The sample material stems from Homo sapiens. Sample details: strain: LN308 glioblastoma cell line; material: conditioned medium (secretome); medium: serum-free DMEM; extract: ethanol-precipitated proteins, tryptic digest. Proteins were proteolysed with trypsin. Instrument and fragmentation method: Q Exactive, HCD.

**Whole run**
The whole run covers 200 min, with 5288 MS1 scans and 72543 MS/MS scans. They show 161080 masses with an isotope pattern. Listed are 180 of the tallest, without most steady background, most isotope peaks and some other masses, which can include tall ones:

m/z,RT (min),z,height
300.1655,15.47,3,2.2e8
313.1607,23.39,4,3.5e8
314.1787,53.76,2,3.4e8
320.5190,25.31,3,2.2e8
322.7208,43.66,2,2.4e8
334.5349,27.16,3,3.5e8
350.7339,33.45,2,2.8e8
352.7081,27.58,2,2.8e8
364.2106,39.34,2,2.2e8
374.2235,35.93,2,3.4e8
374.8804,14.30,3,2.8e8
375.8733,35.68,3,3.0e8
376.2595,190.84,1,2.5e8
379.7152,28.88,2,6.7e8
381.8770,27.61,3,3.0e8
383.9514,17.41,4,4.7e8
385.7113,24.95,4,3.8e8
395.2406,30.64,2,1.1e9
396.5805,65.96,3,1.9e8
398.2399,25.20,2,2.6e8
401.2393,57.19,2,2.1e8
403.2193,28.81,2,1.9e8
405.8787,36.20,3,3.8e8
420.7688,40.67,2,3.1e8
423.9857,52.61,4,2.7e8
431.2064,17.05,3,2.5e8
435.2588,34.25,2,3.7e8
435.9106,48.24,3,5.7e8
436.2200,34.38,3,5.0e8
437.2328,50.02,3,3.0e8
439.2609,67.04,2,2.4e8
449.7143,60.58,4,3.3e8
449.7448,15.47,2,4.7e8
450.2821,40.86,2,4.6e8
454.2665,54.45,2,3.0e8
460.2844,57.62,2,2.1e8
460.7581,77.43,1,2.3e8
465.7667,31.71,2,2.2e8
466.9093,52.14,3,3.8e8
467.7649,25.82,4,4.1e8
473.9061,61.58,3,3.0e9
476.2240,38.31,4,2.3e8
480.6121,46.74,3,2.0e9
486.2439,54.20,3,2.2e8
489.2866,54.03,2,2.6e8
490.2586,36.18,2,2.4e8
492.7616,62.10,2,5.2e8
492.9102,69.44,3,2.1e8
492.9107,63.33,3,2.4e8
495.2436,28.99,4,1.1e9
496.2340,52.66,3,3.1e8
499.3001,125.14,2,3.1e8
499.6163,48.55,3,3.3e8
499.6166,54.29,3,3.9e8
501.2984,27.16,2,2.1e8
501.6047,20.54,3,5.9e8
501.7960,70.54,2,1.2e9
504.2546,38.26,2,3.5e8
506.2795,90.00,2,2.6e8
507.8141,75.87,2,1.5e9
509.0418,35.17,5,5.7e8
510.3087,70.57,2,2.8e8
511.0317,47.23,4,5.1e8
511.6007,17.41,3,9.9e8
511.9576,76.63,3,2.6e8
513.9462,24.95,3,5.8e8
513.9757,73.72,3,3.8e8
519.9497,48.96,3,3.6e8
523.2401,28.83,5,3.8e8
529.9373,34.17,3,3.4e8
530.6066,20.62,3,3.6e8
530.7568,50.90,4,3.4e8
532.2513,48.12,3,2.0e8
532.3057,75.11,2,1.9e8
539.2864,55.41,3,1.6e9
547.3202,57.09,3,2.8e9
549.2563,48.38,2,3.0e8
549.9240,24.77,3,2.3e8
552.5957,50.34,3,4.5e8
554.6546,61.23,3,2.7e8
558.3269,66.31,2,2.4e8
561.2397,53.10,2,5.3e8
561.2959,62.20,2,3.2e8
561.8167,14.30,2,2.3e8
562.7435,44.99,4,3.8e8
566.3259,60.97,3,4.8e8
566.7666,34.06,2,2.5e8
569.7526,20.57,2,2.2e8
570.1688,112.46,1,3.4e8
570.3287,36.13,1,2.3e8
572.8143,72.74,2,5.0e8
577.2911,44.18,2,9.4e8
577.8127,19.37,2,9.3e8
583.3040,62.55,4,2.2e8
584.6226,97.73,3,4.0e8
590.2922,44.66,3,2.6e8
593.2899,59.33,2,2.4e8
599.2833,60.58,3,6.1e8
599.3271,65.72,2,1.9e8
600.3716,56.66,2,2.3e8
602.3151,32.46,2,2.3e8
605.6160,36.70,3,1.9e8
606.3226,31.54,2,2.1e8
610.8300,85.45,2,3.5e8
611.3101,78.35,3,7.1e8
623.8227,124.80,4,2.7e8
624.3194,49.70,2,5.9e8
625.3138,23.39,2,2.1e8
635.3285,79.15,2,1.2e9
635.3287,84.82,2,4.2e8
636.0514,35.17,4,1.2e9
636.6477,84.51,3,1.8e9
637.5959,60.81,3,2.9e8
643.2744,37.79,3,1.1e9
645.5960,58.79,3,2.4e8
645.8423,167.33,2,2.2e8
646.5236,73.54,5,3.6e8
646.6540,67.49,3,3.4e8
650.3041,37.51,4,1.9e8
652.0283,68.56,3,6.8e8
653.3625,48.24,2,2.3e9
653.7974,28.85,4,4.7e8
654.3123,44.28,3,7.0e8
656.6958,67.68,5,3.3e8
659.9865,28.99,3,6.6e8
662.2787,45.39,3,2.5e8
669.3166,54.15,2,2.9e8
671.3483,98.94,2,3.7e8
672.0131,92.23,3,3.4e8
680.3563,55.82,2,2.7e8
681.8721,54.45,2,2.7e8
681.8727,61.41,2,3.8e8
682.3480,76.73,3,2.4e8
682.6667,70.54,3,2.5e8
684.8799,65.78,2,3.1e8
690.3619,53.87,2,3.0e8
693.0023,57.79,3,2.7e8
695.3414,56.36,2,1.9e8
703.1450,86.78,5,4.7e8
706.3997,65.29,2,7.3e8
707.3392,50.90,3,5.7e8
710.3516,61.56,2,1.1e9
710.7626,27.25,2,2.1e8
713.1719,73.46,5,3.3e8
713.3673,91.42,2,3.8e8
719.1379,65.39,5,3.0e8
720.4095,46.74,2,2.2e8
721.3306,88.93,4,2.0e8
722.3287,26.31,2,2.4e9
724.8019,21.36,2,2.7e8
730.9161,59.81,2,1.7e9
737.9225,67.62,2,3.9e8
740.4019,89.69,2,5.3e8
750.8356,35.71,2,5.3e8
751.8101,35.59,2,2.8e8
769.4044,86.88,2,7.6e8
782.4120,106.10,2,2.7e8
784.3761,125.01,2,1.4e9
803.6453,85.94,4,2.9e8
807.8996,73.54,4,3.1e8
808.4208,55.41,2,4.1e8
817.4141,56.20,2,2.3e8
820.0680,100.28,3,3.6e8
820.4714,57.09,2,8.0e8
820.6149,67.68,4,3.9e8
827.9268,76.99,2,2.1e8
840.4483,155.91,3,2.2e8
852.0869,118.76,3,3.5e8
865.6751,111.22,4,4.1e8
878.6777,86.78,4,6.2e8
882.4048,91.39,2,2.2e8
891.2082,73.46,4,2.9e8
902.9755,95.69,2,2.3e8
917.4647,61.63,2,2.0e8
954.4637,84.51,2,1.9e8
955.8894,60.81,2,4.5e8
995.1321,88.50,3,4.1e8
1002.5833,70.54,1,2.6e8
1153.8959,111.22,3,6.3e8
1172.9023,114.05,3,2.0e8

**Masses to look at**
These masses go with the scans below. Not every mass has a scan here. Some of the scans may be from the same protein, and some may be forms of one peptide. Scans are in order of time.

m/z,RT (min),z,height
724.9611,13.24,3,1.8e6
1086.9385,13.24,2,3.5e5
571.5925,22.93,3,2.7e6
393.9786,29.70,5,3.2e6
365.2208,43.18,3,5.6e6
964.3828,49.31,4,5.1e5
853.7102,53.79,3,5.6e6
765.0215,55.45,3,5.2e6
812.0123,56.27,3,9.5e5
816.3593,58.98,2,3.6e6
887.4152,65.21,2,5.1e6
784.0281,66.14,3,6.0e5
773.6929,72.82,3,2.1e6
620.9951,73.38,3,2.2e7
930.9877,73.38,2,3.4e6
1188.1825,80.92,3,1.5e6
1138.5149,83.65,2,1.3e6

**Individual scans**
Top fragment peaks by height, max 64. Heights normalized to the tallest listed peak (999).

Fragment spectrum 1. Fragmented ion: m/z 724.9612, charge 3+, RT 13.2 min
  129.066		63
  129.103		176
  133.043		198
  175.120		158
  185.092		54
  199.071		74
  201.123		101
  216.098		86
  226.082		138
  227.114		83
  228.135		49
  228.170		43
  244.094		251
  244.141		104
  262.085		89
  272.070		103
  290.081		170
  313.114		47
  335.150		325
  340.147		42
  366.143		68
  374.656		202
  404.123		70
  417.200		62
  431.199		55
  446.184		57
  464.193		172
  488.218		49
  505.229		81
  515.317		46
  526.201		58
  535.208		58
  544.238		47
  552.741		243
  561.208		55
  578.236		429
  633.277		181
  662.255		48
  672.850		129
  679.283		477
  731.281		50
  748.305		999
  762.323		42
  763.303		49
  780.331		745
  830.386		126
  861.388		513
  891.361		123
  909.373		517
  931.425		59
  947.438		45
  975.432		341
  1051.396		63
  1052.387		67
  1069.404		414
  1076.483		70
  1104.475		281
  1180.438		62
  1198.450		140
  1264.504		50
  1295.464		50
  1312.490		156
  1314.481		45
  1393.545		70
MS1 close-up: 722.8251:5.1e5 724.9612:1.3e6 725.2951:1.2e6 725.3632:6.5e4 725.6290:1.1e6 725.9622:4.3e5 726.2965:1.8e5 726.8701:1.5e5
Sequence: SRTC[+57.0215]QDINEC[+57.0215]ETTNEC[+57.0215]R
Posterior probability: 99%
Protein: EGF-containing fibulin-like extracellular matrix protein 1 (EFEMP1, Q12805)
Peaks accounted for:
y1	175.120
y2	335.150
y3	464.193
y4	578.236
y5	679.283
y5(2+)	340.147
y6	780.331
y7	909.373
y8	1069.404
y8(2+)	535.208
y9	1198.450
y10	1312.490
b2	244.141
b5	633.277
b6	748.305
b6(2+)	374.656
b7	861.388
b7(2+)	431.199
b8	975.432
b8(2+)	488.218
b9	1104.475
b9(2+)	552.741
b10	1264.504
b11	1393.545
y3-H2O	446.184
y4-NH3	561.208
y5-NH3	662.255
y6-H2O	762.323
y6-NH3	763.303
y7-H2O	891.361
y8-H2O	1051.396
y8-NH3	1052.387
y8-H2O(2+)	526.201
y9-H2O	1180.438
y10-NH3	1295.464
b2-NH3	227.114
b6-NH3	731.281
b6-NH3(2+)	366.143
a8	947.438
a9	1076.483
internal-TN	216.098
internal-IN	228.135
internal-QD	244.094
internal-TC[+57.0215]	262.085
internal-EC[+57.0215]-H2O	272.070
internal-EC[+57.0215]	290.081
internal-C[+57.0215]QD	404.123
immonium C(cam)	133.043

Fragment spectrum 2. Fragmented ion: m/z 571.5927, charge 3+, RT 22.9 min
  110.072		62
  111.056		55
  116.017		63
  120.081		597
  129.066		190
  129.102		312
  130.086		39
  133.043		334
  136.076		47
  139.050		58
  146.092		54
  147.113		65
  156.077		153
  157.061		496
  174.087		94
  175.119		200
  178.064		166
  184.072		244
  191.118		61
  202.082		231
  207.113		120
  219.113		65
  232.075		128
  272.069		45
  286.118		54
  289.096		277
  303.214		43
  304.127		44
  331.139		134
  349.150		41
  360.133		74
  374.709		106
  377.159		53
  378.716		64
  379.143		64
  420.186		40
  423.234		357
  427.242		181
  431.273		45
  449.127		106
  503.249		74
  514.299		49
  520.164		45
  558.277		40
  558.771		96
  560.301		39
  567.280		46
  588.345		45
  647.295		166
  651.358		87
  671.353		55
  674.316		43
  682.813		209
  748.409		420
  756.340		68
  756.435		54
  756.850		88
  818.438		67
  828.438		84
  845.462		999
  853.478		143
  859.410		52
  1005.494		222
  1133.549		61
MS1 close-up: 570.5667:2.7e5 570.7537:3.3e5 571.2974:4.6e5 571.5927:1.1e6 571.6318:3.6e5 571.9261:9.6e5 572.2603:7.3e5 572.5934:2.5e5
Sequence: [+57.0215]-GSFAC[+57.0215]QC[+57.0215]PPGYQKR
Posterior probability: 70%
Protein: EGF-containing fibulin-like extracellular matrix protein 1 (EFEMP1, Q12805), if the peptide is right
Peaks accounted for:
y1	175.119
y2	303.214
y3	431.273
y5	651.358
y6	748.409
y6(2+)	374.709
y7	845.462
y7(2+)	423.234
y8	1005.494
y8(2+)	503.249
y9	1133.549
y9(2+)	567.280
y10(2+)	647.295
y11(2+)	682.813
y12(2+)	756.340
b2	202.082
b3	349.150
b4	420.186
y7-NH3	828.438
y9-NH3(2+)	558.771
b2-H2O	184.072
b3-H2O	331.139
a2	174.087
internal-FA-CO	191.118
internal-FA	219.113
internal-AC[+57.0215]	232.075
internal-C[+57.0215]Q	289.096
internal-AC[+57.0215]Q	360.133
internal-FAC[+57.0215]	379.143
internal-C[+57.0215]QC[+57.0215]	449.127
internal-AC[+57.0215]QC[+57.0215]	520.164
internal-PPGYQK	671.353
immonium F	120.081
immonium C(cam)	133.043
immonium Y	136.076

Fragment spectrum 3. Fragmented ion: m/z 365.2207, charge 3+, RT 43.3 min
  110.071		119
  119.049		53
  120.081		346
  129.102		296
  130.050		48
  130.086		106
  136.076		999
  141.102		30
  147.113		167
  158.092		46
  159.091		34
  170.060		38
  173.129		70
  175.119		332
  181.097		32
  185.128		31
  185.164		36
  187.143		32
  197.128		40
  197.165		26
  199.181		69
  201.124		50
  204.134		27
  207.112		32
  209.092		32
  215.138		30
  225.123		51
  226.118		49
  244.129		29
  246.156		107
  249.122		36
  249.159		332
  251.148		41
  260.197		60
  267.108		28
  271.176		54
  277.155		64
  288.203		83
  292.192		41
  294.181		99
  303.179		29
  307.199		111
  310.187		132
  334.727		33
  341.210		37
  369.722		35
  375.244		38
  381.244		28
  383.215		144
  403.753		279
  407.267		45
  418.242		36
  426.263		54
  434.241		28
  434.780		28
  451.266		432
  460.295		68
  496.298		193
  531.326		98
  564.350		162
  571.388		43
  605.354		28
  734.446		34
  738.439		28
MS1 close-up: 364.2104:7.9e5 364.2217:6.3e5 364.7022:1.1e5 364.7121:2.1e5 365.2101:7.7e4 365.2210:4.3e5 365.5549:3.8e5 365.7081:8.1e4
Sequence: KLNHQNIVK
Posterior probability: 35%
Protein: Inhibitor of nuclear factor kappa-B kinase subunit epsilon (IKBKE, Q14164), if the peptide is right
Peaks accounted for:
y1	147.113
y6	738.439
y6(2+)	369.722
y1-H2O	129.102
y1-NH3	130.086
immonium H	110.071

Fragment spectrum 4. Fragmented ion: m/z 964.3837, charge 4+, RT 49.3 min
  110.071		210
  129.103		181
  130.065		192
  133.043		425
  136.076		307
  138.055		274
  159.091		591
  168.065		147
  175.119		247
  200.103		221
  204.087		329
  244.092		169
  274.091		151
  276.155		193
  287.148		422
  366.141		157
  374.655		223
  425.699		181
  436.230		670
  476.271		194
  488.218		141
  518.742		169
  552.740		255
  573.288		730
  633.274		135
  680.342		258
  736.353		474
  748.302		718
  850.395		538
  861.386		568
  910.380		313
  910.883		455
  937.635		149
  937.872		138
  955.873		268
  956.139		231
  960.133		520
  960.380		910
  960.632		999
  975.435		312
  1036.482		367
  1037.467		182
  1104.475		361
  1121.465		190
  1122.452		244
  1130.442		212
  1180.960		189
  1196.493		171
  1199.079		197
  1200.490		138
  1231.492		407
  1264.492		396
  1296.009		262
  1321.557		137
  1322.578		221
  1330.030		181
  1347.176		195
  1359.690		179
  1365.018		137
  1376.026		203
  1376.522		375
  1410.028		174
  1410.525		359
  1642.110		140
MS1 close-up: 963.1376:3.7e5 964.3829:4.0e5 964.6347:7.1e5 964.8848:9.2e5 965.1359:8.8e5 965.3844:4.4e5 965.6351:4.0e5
Relative to scan 1, the neutral mass is about 1681.64 Da heavier. Recurring here: that scan's b6(2+), b7, b8, b8(2+), b9, b9(2+), b10 and y1. Shifted by that mass, divided by the ion's charge: scan 1's y5(2+) to 1180.960 (y18(2+) here), y8(2+) to 1376.026 (y21(2+) here).
Sequence: SRTC[+57.0215]QDINEC[+57.0215]ETTNEC[+57.0215]REDEMC[+57.0215]WNYHGGFR
Posterior probability: 99%
Protein: EGF-containing fibulin-like extracellular matrix protein 1 (EFEMP1, Q12805)
Peaks accounted for:
y1	175.119
y4	436.230
y5	573.288
y5(2+)	287.148
y6	736.353
y7	850.395
y7(2+)	425.699
y8	1036.482
y8(2+)	518.742
y9	1196.493
y17(2+)	1130.442
y18(2+)	1180.960
y19(2+)	1231.492
y20(2+)	1296.009
y21(2+)	1376.026
b5	633.274
b6	748.302
b6(2+)	374.655
b7	861.386
b8	975.435
b8(2+)	488.218
b9	1104.475
b9(2+)	552.740
b10	1264.492
b22(2+)	1410.028
b6-NH3(2+)	366.141
b11-NH3	1376.522
precursor-NH3(4+)	960.133
internal-QD	244.092
immonium H	110.071
immonium C(cam)	133.043
immonium Y	136.076
immonium W	159.091
precursor-NH3(4+)+i	960.380
precursor-NH3(4+)+2i	960.632
b22(2+)+i	1410.525

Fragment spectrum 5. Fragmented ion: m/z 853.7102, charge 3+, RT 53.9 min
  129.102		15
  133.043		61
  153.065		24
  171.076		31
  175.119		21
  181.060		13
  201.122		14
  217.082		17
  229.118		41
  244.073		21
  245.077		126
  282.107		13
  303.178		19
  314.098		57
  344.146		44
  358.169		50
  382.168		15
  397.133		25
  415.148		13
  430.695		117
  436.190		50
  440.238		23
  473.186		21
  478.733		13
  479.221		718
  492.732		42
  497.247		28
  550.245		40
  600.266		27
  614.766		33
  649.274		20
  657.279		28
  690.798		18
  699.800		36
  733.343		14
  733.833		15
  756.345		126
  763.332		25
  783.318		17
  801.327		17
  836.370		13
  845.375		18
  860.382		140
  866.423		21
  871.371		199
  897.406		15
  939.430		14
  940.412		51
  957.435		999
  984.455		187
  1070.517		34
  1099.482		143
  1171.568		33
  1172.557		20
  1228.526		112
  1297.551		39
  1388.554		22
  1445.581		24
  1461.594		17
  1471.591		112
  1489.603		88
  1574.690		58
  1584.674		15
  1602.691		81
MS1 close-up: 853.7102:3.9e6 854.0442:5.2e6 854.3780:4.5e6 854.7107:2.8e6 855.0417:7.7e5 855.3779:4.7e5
Sequence: [+26.0157]-RGEQC[+57.0215]VDIDEC[+57.0215]TIPPYC[+57.0215]HQR
Posterior probability: 30%
Protein: EGF-containing fibulin-like extracellular matrix protein 1 (EFEMP1, Q12805), if the peptide is right
Peaks accounted for:
y1	175.119
y2	303.178
y3	440.238
y4	600.266
y5	763.332
y5(2+)	382.168
y6	860.382
y6(2+)	430.695
y7	957.435
y7(2+)	479.221
y8	1070.517
y9	1171.568
b4	497.247
b5	657.279
b6	756.345
b7	871.371
b7(2+)	436.190
b8	984.455
b8(2+)	492.732
b9	1099.482
b9(2+)	550.245
b10	1228.526
b10(2+)	614.766
b11	1388.554
b12	1489.603
b13	1602.691
y7-NH3	940.412
y13-NH3(2+)	836.370
b12-H2O	1471.591
b13-H2O	1584.674
a13	1574.690
internal-DI-CO	201.122
internal-DE-CO	217.082
internal-DI	229.118
internal-DE	245.077
internal-DID	344.146
internal-DIDE	473.186
internal-PPYC[+57.0215]HQ	783.318
immonium C(cam)	133.043

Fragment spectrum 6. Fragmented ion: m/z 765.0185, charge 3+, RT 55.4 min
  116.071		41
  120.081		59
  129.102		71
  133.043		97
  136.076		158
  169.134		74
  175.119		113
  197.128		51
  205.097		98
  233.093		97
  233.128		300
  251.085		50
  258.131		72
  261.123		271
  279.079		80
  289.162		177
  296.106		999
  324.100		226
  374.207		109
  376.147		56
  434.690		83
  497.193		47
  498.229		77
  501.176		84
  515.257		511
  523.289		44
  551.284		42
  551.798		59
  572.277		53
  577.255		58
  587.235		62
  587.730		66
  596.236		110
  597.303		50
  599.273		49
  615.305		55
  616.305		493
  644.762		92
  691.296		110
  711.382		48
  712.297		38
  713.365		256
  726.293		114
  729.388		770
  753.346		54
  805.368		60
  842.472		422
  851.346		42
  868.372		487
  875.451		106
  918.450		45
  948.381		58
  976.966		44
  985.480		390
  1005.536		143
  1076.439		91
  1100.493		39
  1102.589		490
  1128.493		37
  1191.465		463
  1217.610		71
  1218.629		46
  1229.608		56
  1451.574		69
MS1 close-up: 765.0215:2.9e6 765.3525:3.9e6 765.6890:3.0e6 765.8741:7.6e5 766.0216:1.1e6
Sequence: C[+57.0215]YPRNPC[+57.0215]QDPYILTPENR
Posterior probability: 99%
Protein: EGF-containing fibulin-like extracellular matrix protein 1 (EFEMP1, Q12805)
Peaks accounted for:
y1	175.119
y2	289.162
y4	515.257
y4(2+)	258.131
y5	616.305
y6	729.388
y7	842.472
y8	1005.536
y9	1102.589
y9(2+)	551.798
y10	1217.610
y16(2+)	985.480
b2	324.100
b4	577.255
b5	691.296
b7	948.381
b8	1076.439
b9	1191.465
b9(2+)	596.236
b10(2+)	644.762
b11	1451.574
b11(2+)	726.293
y4-NH3	498.229
y5-NH3	599.273
y6-H2O	711.382
y16-NH3(2+)	976.966
b9-H2O(2+)	587.235
a1	133.043
a2	296.106
internal-YP-CO	233.128
internal-YP	261.123
internal-PYI	374.207
internal-DPY	376.147
internal-PC[+57.0215]QD	501.176
internal-PRNPC[+57.0215]Q	753.346
immonium Y	136.076

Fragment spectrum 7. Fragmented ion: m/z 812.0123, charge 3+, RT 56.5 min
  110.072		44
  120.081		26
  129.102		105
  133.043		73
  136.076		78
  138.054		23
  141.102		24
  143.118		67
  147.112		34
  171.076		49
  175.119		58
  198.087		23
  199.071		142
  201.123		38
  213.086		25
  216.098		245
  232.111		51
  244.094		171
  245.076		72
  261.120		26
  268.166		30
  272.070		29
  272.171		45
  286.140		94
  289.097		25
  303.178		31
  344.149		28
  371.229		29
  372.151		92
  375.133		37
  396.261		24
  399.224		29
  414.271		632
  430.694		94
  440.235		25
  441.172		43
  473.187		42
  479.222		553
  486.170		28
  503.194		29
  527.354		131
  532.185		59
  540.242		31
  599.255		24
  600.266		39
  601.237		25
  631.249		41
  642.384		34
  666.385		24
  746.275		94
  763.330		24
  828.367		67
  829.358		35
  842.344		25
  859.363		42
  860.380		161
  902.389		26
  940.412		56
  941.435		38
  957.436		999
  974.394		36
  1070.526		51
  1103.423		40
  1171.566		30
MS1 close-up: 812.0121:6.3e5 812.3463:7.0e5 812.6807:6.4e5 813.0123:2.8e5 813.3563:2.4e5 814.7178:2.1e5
Sequence: [+57.0215]-GEQC[+57.0215]VDIDEC[+57.0215]TIPPYC[+57.0215]HQR
Posterior probability: 75%
Protein: EGF-containing fibulin-like extracellular matrix protein 1 (EFEMP1, Q12805), if the peptide is right
Peaks accounted for:
y1	175.119
y2	303.178
y3	440.235
y4	600.266
y5	763.330
y6	860.380
y6(2+)	430.694
y7	957.436
y7(2+)	479.222
y8	1070.526
y9	1171.566
y14(2+)	902.389
b2	244.094
b3	372.151
b4	532.185
b5	631.249
b6	746.275
b7	859.363
b8	974.394
b9	1103.423
y7-NH3	940.412
b7-NH3	842.344
a2	216.098
internal-DE	245.076
internal-QC[+57.0215]	289.097
internal-C[+57.0215]VD	375.133
internal-DIDE	473.187
internal-QC[+57.0215]VD	503.194
immonium H	110.072
immonium C(cam)	133.043
immonium Y	136.076

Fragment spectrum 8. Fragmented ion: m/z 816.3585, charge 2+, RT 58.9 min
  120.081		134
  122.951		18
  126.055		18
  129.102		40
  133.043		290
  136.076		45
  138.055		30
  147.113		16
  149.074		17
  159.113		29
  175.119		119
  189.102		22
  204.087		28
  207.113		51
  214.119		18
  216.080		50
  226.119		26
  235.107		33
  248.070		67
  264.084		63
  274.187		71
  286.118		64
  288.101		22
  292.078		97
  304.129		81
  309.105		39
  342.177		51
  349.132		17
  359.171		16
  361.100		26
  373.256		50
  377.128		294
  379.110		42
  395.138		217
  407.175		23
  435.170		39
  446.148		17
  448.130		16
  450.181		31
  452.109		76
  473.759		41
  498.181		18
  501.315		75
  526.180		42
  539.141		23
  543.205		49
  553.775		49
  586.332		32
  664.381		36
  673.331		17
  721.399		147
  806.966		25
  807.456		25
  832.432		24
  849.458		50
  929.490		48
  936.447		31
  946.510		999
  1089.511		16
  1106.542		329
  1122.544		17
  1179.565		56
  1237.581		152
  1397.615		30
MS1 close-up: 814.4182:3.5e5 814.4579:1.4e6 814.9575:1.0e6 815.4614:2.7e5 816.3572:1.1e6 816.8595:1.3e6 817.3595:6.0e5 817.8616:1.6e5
Sequence: FSC[+57.0215]MC[+57.0215]PQGYQVVR
Posterior probability: 99%
Protein: EGF-containing fibulin-like extracellular matrix protein 1 (EFEMP1, Q12805)
Peaks accounted for:
y1	175.119
y2	274.187
y3	373.256
y4	501.315
y5	664.381
y6	721.399
y7	849.458
y8	946.510
y8(2+)	473.759
y9	1106.542
y9(2+)	553.775
y10	1237.581
y11	1397.615
b2	235.107
b3	395.138
b4	526.180
y7-NH3	832.432
y8-NH3	929.490
y9-NH3	1089.511
b3-H2O	377.128
a2	207.113
a4	498.181
internal-PQ	226.119
internal-SC[+57.0215]	248.070
internal-C[+57.0215]M-CO	264.084
internal-C[+57.0215]M	292.078
internal-SC[+57.0215]M-H2O	361.100
internal-SC[+57.0215]M	379.110
internal-C[+57.0215]MC[+57.0215]	452.109
internal-SC[+57.0215]MC[+57.0215]	539.141
internal-PQGYQV	673.331
immonium F	120.081
immonium C(cam)	133.043
immonium Y	136.076

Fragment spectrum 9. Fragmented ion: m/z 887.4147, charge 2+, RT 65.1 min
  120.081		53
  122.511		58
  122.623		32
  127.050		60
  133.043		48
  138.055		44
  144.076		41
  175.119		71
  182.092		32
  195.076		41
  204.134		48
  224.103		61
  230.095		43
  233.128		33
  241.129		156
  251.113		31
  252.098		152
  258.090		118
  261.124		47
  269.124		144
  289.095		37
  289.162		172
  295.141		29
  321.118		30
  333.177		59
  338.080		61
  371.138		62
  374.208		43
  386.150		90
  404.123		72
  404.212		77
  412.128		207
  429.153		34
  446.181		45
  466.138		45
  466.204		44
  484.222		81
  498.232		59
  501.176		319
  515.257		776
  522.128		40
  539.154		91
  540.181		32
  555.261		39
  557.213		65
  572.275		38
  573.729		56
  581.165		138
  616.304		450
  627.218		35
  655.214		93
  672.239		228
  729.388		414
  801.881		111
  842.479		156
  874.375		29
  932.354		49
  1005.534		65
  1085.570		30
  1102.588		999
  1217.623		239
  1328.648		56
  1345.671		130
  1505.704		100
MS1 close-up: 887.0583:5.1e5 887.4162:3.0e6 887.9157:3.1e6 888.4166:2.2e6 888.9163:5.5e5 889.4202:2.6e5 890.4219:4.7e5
Compared with scan 6, the neutral mass is about 519.22 Da lighter. Shared peaks include that scan's y2, y4, y5, y6, y7, y8, y9 and y10. Moved by the same mass: scan 6's b7 to 429.153 (b3 here), b8 to 557.213 (b4 here), b9 to 672.239 (b5 here), b11 to 932.354 (b7 here).
Sequence: [+57.0215]-NPC[+57.0215]QDPYILTPENR
Posterior probability: 55%
Protein: EGF-containing fibulin-like extracellular matrix protein 1 (EFEMP1, Q12805), if the peptide is right
Peaks accounted for:
y1	175.119
y2	289.162
y4	515.257
y5	616.304
y6	729.388
y7	842.479
y8	1005.534
y9	1102.588
y10	1217.623
y11	1345.671
y12	1505.704
y13(2+)	801.881
b2	269.124
b3	429.153
b4	557.213
b5	672.239
b7	932.354
y4-NH3	498.232
y9-NH3	1085.570
y11-NH3	1328.648
b2-H2O	251.113
b2-NH3	252.098
b3-NH3	412.128
b4-NH3	540.181
b5-NH3	655.214
a1	144.076
a2	241.129
internal-PC[+57.0215]-CO	230.095
internal-PY-CO	233.128
internal-PC[+57.0215]	258.090
internal-PY	261.124
internal-C[+57.0215]Q	289.095
internal-PYI	374.208
internal-PC[+57.0215]Q	386.150
internal-C[+57.0215]QD	404.123
internal-PC[+57.0215]QD	501.176
immonium C(cam)	133.043

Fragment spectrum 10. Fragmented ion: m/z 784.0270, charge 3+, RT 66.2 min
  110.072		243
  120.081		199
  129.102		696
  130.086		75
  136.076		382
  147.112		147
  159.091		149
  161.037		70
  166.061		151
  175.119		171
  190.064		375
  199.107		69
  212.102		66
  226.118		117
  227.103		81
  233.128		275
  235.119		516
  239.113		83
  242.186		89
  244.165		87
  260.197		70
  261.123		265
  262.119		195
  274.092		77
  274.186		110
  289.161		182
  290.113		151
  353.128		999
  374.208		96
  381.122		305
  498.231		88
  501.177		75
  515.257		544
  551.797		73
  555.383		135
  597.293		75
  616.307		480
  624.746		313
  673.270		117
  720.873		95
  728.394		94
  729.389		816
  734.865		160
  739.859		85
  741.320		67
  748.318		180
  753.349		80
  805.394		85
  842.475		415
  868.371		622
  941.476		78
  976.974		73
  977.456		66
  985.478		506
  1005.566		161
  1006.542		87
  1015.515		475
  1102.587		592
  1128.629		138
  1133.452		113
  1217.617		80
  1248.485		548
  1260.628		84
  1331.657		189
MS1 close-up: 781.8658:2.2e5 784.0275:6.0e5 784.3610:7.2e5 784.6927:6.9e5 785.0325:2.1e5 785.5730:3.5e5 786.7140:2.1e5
Relative to scan 6, this peptide measures about 57.03 Da heavier. Shared peaks include that scan's y4, y5, y6, y7, y9, y9(2+), y10 and y16(2+). Shifted by that mass, divided by the ion's charge: that scan's b2 to 381.122, b5 to 748.318, b8 to 1133.452, b9 to 1248.485, b9(2+) to 624.746.
Sequence: [+57.0215]-C[+57.0215]YPRNPC[+57.0215]QDPYILTPENR
Posterior probability: 65%
Protein: EGF-containing fibulin-like extracellular matrix protein 1 (EFEMP1, Q12805), if the peptide is right
Peaks accounted for:
y1	175.119
y2	289.161
y4	515.257
y5	616.307
y6	729.389
y7	842.475
y9	1102.587
y9(2+)	551.797
y10	1217.617
y12(2+)	753.349
y16(2+)	985.478
b2	381.122
b5	748.318
b8	1133.452
b9	1248.485
b9(2+)	624.746
b10(2+)	673.270
y4-NH3	498.231
y16-NH3(2+)	976.974
a1	190.064
a2	353.128
internal-TP	199.107
internal-NP	212.102
internal-PE	227.103
internal-YP-CO	233.128
internal-YP	261.123
internal-PYI	374.208
internal-PC[+57.0215]QD	501.177
immonium Y	136.076

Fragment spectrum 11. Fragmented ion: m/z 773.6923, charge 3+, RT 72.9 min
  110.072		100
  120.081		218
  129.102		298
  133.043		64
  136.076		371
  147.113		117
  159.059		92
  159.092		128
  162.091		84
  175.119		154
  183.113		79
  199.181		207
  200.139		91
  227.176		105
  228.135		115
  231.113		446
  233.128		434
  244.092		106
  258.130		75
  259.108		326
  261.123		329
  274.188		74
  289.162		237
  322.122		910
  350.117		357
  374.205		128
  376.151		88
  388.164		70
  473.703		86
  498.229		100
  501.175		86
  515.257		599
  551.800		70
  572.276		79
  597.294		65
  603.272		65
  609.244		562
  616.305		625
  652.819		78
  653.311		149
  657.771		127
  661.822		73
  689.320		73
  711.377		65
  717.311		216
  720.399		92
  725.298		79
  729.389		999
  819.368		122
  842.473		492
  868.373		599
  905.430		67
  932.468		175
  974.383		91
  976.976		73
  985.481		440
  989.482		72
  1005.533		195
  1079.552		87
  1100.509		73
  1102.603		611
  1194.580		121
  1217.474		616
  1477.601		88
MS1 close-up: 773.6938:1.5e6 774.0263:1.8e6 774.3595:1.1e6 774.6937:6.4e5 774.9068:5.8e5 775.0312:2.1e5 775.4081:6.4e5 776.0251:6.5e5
Compared with scan 6, the neutral mass is about 26.02 Da heavier. Shared peaks include scan 6's y4, y4(2+), y5, y6, y7, y8, y9(2+) and y16(2+). Shifted by that mass, divided by the ion's charge: scan 6's b2 to 350.117, b4 to 603.272, b5 to 717.311, b9 to 1217.474, b9(2+) to 609.244.
Sequence: [+26.0157]-C[+57.0215]YPRNPC[+57.0215]QDPYILTPENR
Posterior probability: 85%
Protein: EGF-containing fibulin-like extracellular matrix protein 1 (EFEMP1, Q12805)
Peaks accounted for:
y1	175.119
y2	289.162
y4	515.257
y4(2+)	258.130
y5	616.305
y6	729.389
y7	842.473
y8	1005.533
y9(2+)	551.800
y16(2+)	985.481
b2	350.117
b4	603.272
b5	717.311
b9	1217.474
b9(2+)	609.244
b10(2+)	657.771
b11	1477.601
y4-NH3	498.229
y6-H2O	711.377
y16-NH3(2+)	976.976
a1	159.059
a2	322.122
a5	689.320
internal-IL-CO	199.181
internal-IL	227.176
internal-YP-CO	233.128
internal-QD	244.092
internal-YP	261.123
internal-PYI	374.205
internal-DPY	376.151
internal-PC[+57.0215]QD	501.175
immonium C(cam)	133.043
immonium Y	136.076

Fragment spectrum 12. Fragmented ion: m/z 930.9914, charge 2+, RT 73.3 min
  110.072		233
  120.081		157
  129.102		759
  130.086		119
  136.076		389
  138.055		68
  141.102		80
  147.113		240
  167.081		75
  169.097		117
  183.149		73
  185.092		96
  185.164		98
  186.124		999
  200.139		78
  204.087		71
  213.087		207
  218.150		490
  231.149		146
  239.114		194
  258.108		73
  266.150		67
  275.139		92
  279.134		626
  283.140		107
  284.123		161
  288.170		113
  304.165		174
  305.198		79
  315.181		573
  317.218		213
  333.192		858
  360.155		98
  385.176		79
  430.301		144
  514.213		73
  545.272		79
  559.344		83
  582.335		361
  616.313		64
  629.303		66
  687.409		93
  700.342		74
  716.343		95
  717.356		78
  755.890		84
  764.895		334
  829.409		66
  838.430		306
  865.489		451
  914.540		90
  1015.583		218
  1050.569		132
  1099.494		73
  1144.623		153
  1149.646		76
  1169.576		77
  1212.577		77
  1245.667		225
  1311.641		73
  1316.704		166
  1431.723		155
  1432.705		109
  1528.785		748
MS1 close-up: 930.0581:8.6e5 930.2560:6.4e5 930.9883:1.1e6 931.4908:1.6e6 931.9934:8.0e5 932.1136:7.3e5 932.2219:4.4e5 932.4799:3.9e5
Sequence: IIMELDMQSIQDIIAK
Posterior probability: 90%
Protein: ATP-binding cassette sub-family A member 10 (ABCA10, Q8WWZ4)
Peaks accounted for:
y1	147.113
y2	218.150
y5	559.344
y6	687.409
y9	1015.583
y1-H2O	129.102
y1-NH3	130.086
y2-H2O	200.139
b5-H2O	582.335

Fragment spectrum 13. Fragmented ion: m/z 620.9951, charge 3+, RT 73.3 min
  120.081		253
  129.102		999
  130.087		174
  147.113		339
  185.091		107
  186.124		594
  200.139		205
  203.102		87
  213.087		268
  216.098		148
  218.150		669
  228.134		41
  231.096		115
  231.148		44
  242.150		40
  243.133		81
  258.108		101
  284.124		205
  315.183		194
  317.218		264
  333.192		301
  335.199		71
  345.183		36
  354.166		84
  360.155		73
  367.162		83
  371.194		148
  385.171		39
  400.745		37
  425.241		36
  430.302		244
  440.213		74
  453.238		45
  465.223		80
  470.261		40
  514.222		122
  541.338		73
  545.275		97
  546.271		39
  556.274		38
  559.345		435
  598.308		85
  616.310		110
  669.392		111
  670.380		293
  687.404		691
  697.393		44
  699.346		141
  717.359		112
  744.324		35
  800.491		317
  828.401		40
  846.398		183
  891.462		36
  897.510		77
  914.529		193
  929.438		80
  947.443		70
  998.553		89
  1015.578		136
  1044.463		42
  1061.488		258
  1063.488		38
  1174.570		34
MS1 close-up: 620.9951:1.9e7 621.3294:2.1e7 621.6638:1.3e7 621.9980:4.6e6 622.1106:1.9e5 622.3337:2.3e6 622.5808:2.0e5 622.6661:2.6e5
The same neutral mass as scan 12, at another charge and at about the same time. The peaks in common include scan 12's y1, y2, y5, y6 and y9.
Sequence: IIMELDMQSIQDIIAK
Posterior probability: 90%
Protein: ATP-binding cassette sub-family A member 10 (ABCA10, Q8WWZ4)
Peaks accounted for:
y1	147.113
y2	218.150
y5	559.345
y6	687.404
y7	800.491
y7(2+)	400.745
y9	1015.578
b7	846.398
b9	1061.488
b10	1174.570
y1-H2O	129.102
y1-NH3	130.087
y2-H2O	200.139
y5-H2O	541.338
y6-H2O	669.392
y6-NH3	670.380
y6-H2O(2+)	335.199
y9-NH3	998.553
b7-H2O	828.401
b9-NH3	1044.463
internal-IQDI	470.261

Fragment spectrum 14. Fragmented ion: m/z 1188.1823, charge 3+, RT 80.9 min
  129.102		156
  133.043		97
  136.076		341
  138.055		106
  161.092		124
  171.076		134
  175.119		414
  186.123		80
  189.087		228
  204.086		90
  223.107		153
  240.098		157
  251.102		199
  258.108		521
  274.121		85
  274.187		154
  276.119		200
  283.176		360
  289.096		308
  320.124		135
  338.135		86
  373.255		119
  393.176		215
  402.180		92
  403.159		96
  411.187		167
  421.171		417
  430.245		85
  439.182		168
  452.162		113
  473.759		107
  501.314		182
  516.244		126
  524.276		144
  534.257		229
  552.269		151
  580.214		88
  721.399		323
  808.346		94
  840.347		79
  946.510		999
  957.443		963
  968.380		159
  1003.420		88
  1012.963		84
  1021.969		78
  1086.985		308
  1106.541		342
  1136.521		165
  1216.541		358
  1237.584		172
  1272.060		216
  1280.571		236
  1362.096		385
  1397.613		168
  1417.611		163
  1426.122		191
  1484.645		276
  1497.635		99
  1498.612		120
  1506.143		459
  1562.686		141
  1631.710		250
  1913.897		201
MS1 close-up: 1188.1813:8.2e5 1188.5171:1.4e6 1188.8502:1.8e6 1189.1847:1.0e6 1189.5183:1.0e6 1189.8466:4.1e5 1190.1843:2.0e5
Compared with scan 8, the neutral mass is about 1930.82 Da heavier. Shared peaks include scan 8's y3, y4, y6, y8, y8(2+), y9, y10 and y11.
Sequence: TSSYLC[+57.0215]QYQC[+57.0215]VNEP[+15.9949]GKFSC[+57.0215]MC[+57.0215]PQGYQVVR
Posterior probability: 99%
Protein: EGF-containing fibulin-like extracellular matrix protein 1 (EFEMP1, Q12805)
Peaks accounted for:
y1	175.119
y2	274.187
y3	373.255
y4	501.314
y6	721.399
y8	946.510
y8(2+)	473.759
y9	1106.541
y10	1237.584
y11	1397.613
y12	1484.645
y13	1631.710
y18(2+)	1086.985
y19(2+)	1136.521
y20(2+)	1216.541
y21(2+)	1280.571
y22(2+)	1362.096
y23(2+)	1426.122
y24(2+)	1506.143
y25(2+)	1562.686
b2	189.087
b3	276.119
b4	439.182
b5	552.269
b8	1003.420
y21-NH3(2+)	1272.060
y23-NH3(2+)	1417.611
y24-NH3(2+)	1497.635
b2-H2O	171.076
b3-H2O	258.108
b4-H2O	421.171
b5-H2O	534.257
a2	161.092
a4	411.187
internal-GK	186.123
internal-SY-CO	223.107
internal-SY	251.102
internal-LC[+57.0215]	274.121
internal-C[+57.0215]Q	289.096
internal-SSY-H2O	320.124
internal-SSY	338.135
internal-LC[+57.0215]Q	402.180
internal-C[+57.0215]QY	452.162
internal-C[+57.0215]QYQ	580.214
immonium C(cam)	133.043
immonium Y	136.076

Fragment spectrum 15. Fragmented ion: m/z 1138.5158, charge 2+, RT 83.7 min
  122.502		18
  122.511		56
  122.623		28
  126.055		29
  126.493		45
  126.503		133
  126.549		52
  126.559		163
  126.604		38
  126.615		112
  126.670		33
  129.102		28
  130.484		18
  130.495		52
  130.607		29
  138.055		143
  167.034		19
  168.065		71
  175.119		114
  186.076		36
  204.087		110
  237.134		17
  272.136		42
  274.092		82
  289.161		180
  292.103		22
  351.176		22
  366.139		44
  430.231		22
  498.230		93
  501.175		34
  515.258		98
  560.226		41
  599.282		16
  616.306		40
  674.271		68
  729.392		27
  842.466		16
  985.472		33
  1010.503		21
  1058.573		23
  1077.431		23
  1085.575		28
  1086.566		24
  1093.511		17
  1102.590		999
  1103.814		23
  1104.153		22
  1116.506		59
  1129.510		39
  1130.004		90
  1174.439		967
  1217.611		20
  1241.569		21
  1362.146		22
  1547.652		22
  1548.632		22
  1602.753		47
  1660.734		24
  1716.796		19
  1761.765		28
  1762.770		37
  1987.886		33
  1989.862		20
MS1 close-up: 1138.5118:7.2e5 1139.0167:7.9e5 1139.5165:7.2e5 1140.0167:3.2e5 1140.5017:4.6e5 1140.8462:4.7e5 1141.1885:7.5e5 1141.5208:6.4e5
Against scan 6, the neutral mass is about 17.02 Da lighter. Recurring here: scan 6's y2, y4, y5, y6, y7, y9, y10 and y16(2+). Shifted by that mass: scan 6's b4 to 560.226, b5 to 674.271, b9 to 1174.439.
Sequence: C[+39.9949]YPRNPC[+57.0215]QDPYILTPENR
Posterior probability: 70%
Protein: EGF-containing fibulin-like extracellular matrix protein 1 (EFEMP1, Q12805), if the peptide is right
Peaks accounted for:
y1	175.119
y2	289.161
y4	515.258
y5	616.306
y6	729.392
y7	842.466
y9	1102.590
y10	1217.611
y13	1602.753
y14	1716.796
y16(2+)	985.472
b4	560.226
b5	674.271
b9	1174.439
b12	1547.652
b13	1660.734
b14	1761.765
b16	1987.886
y2-NH3	272.136
y4-NH3	498.230
y5-NH3	599.282
y9-NH3	1085.575
precursor-H2O(2+)	1129.510
precursor-NH3(2+)	1130.004
internal-PC[+57.0215]QD	501.175
b14+i	1762.770

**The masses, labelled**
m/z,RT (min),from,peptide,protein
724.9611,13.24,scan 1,SRTC[+57.0215]QDINEC[+57.0215]ETTNEC[+57.0215]R,EFEMP1
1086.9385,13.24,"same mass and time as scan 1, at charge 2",SRTC[+57.0215]QDINEC[+57.0215]ETTNEC[+57.0215]R,EFEMP1
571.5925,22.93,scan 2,[+57.0215]-GSFAC[+57.0215]QC[+57.0215]PPGYQKR (uncertain),"EFEMP1, if the peptide is right"
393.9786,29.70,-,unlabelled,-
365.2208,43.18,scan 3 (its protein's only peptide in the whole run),KLNHQNIVK (only a guess),"IKBKE, if the peptide is right (rests on one peptide)"
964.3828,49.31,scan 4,SRTC[+57.0215]QDINEC[+57.0215]ETTNEC[+57.0215]REDEMC[+57.0215]WNYHGGFR,EFEMP1
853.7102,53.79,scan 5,[+26.0157]-RGEQC[+57.0215]VDIDEC[+57.0215]TIPPYC[+57.0215]HQR (only a guess),"EFEMP1, if the peptide is right"
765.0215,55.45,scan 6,C[+57.0215]YPRNPC[+57.0215]QDPYILTPENR,EFEMP1
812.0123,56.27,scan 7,[+57.0215]-GEQC[+57.0215]VDIDEC[+57.0215]TIPPYC[+57.0215]HQR (uncertain),"EFEMP1, if the peptide is right"
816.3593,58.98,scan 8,FSC[+57.0215]MC[+57.0215]PQGYQVVR,EFEMP1
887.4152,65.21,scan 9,[+57.0215]-NPC[+57.0215]QDPYILTPENR (uncertain),"EFEMP1, if the peptide is right"
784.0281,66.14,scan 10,[+57.0215]-C[+57.0215]YPRNPC[+57.0215]QDPYILTPENR (uncertain),"EFEMP1, if the peptide is right"
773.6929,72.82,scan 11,[+26.0157]-C[+57.0215]YPRNPC[+57.0215]QDPYILTPENR,EFEMP1
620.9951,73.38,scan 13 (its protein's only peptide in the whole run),IIMELDMQSIQDIIAK,ABCA10 (rests on one peptide)
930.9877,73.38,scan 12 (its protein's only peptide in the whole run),IIMELDMQSIQDIIAK,ABCA10 (rests on one peptide)
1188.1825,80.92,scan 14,TSSYLC[+57.0215]QYQC[+57.0215]VNEP[+15.9949]GKFSC[+57.0215]MC[+57.0215]PQGYQVVR,EFEMP1
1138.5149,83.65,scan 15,C[+39.9949]YPRNPC[+57.0215]QDPYILTPENR (uncertain),"EFEMP1, if the peptide is right"

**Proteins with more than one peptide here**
- Scans 1, 4, 6, 8, 11 and 14: 5 peptides of EGF-containing fibulin-like extracellular matrix protein 1 (EFEMP1, Q12805). These scans cover residues 300-376 of its 493 residues. Scans 2, 5, 7, 9, 10 and 15 may belong here too.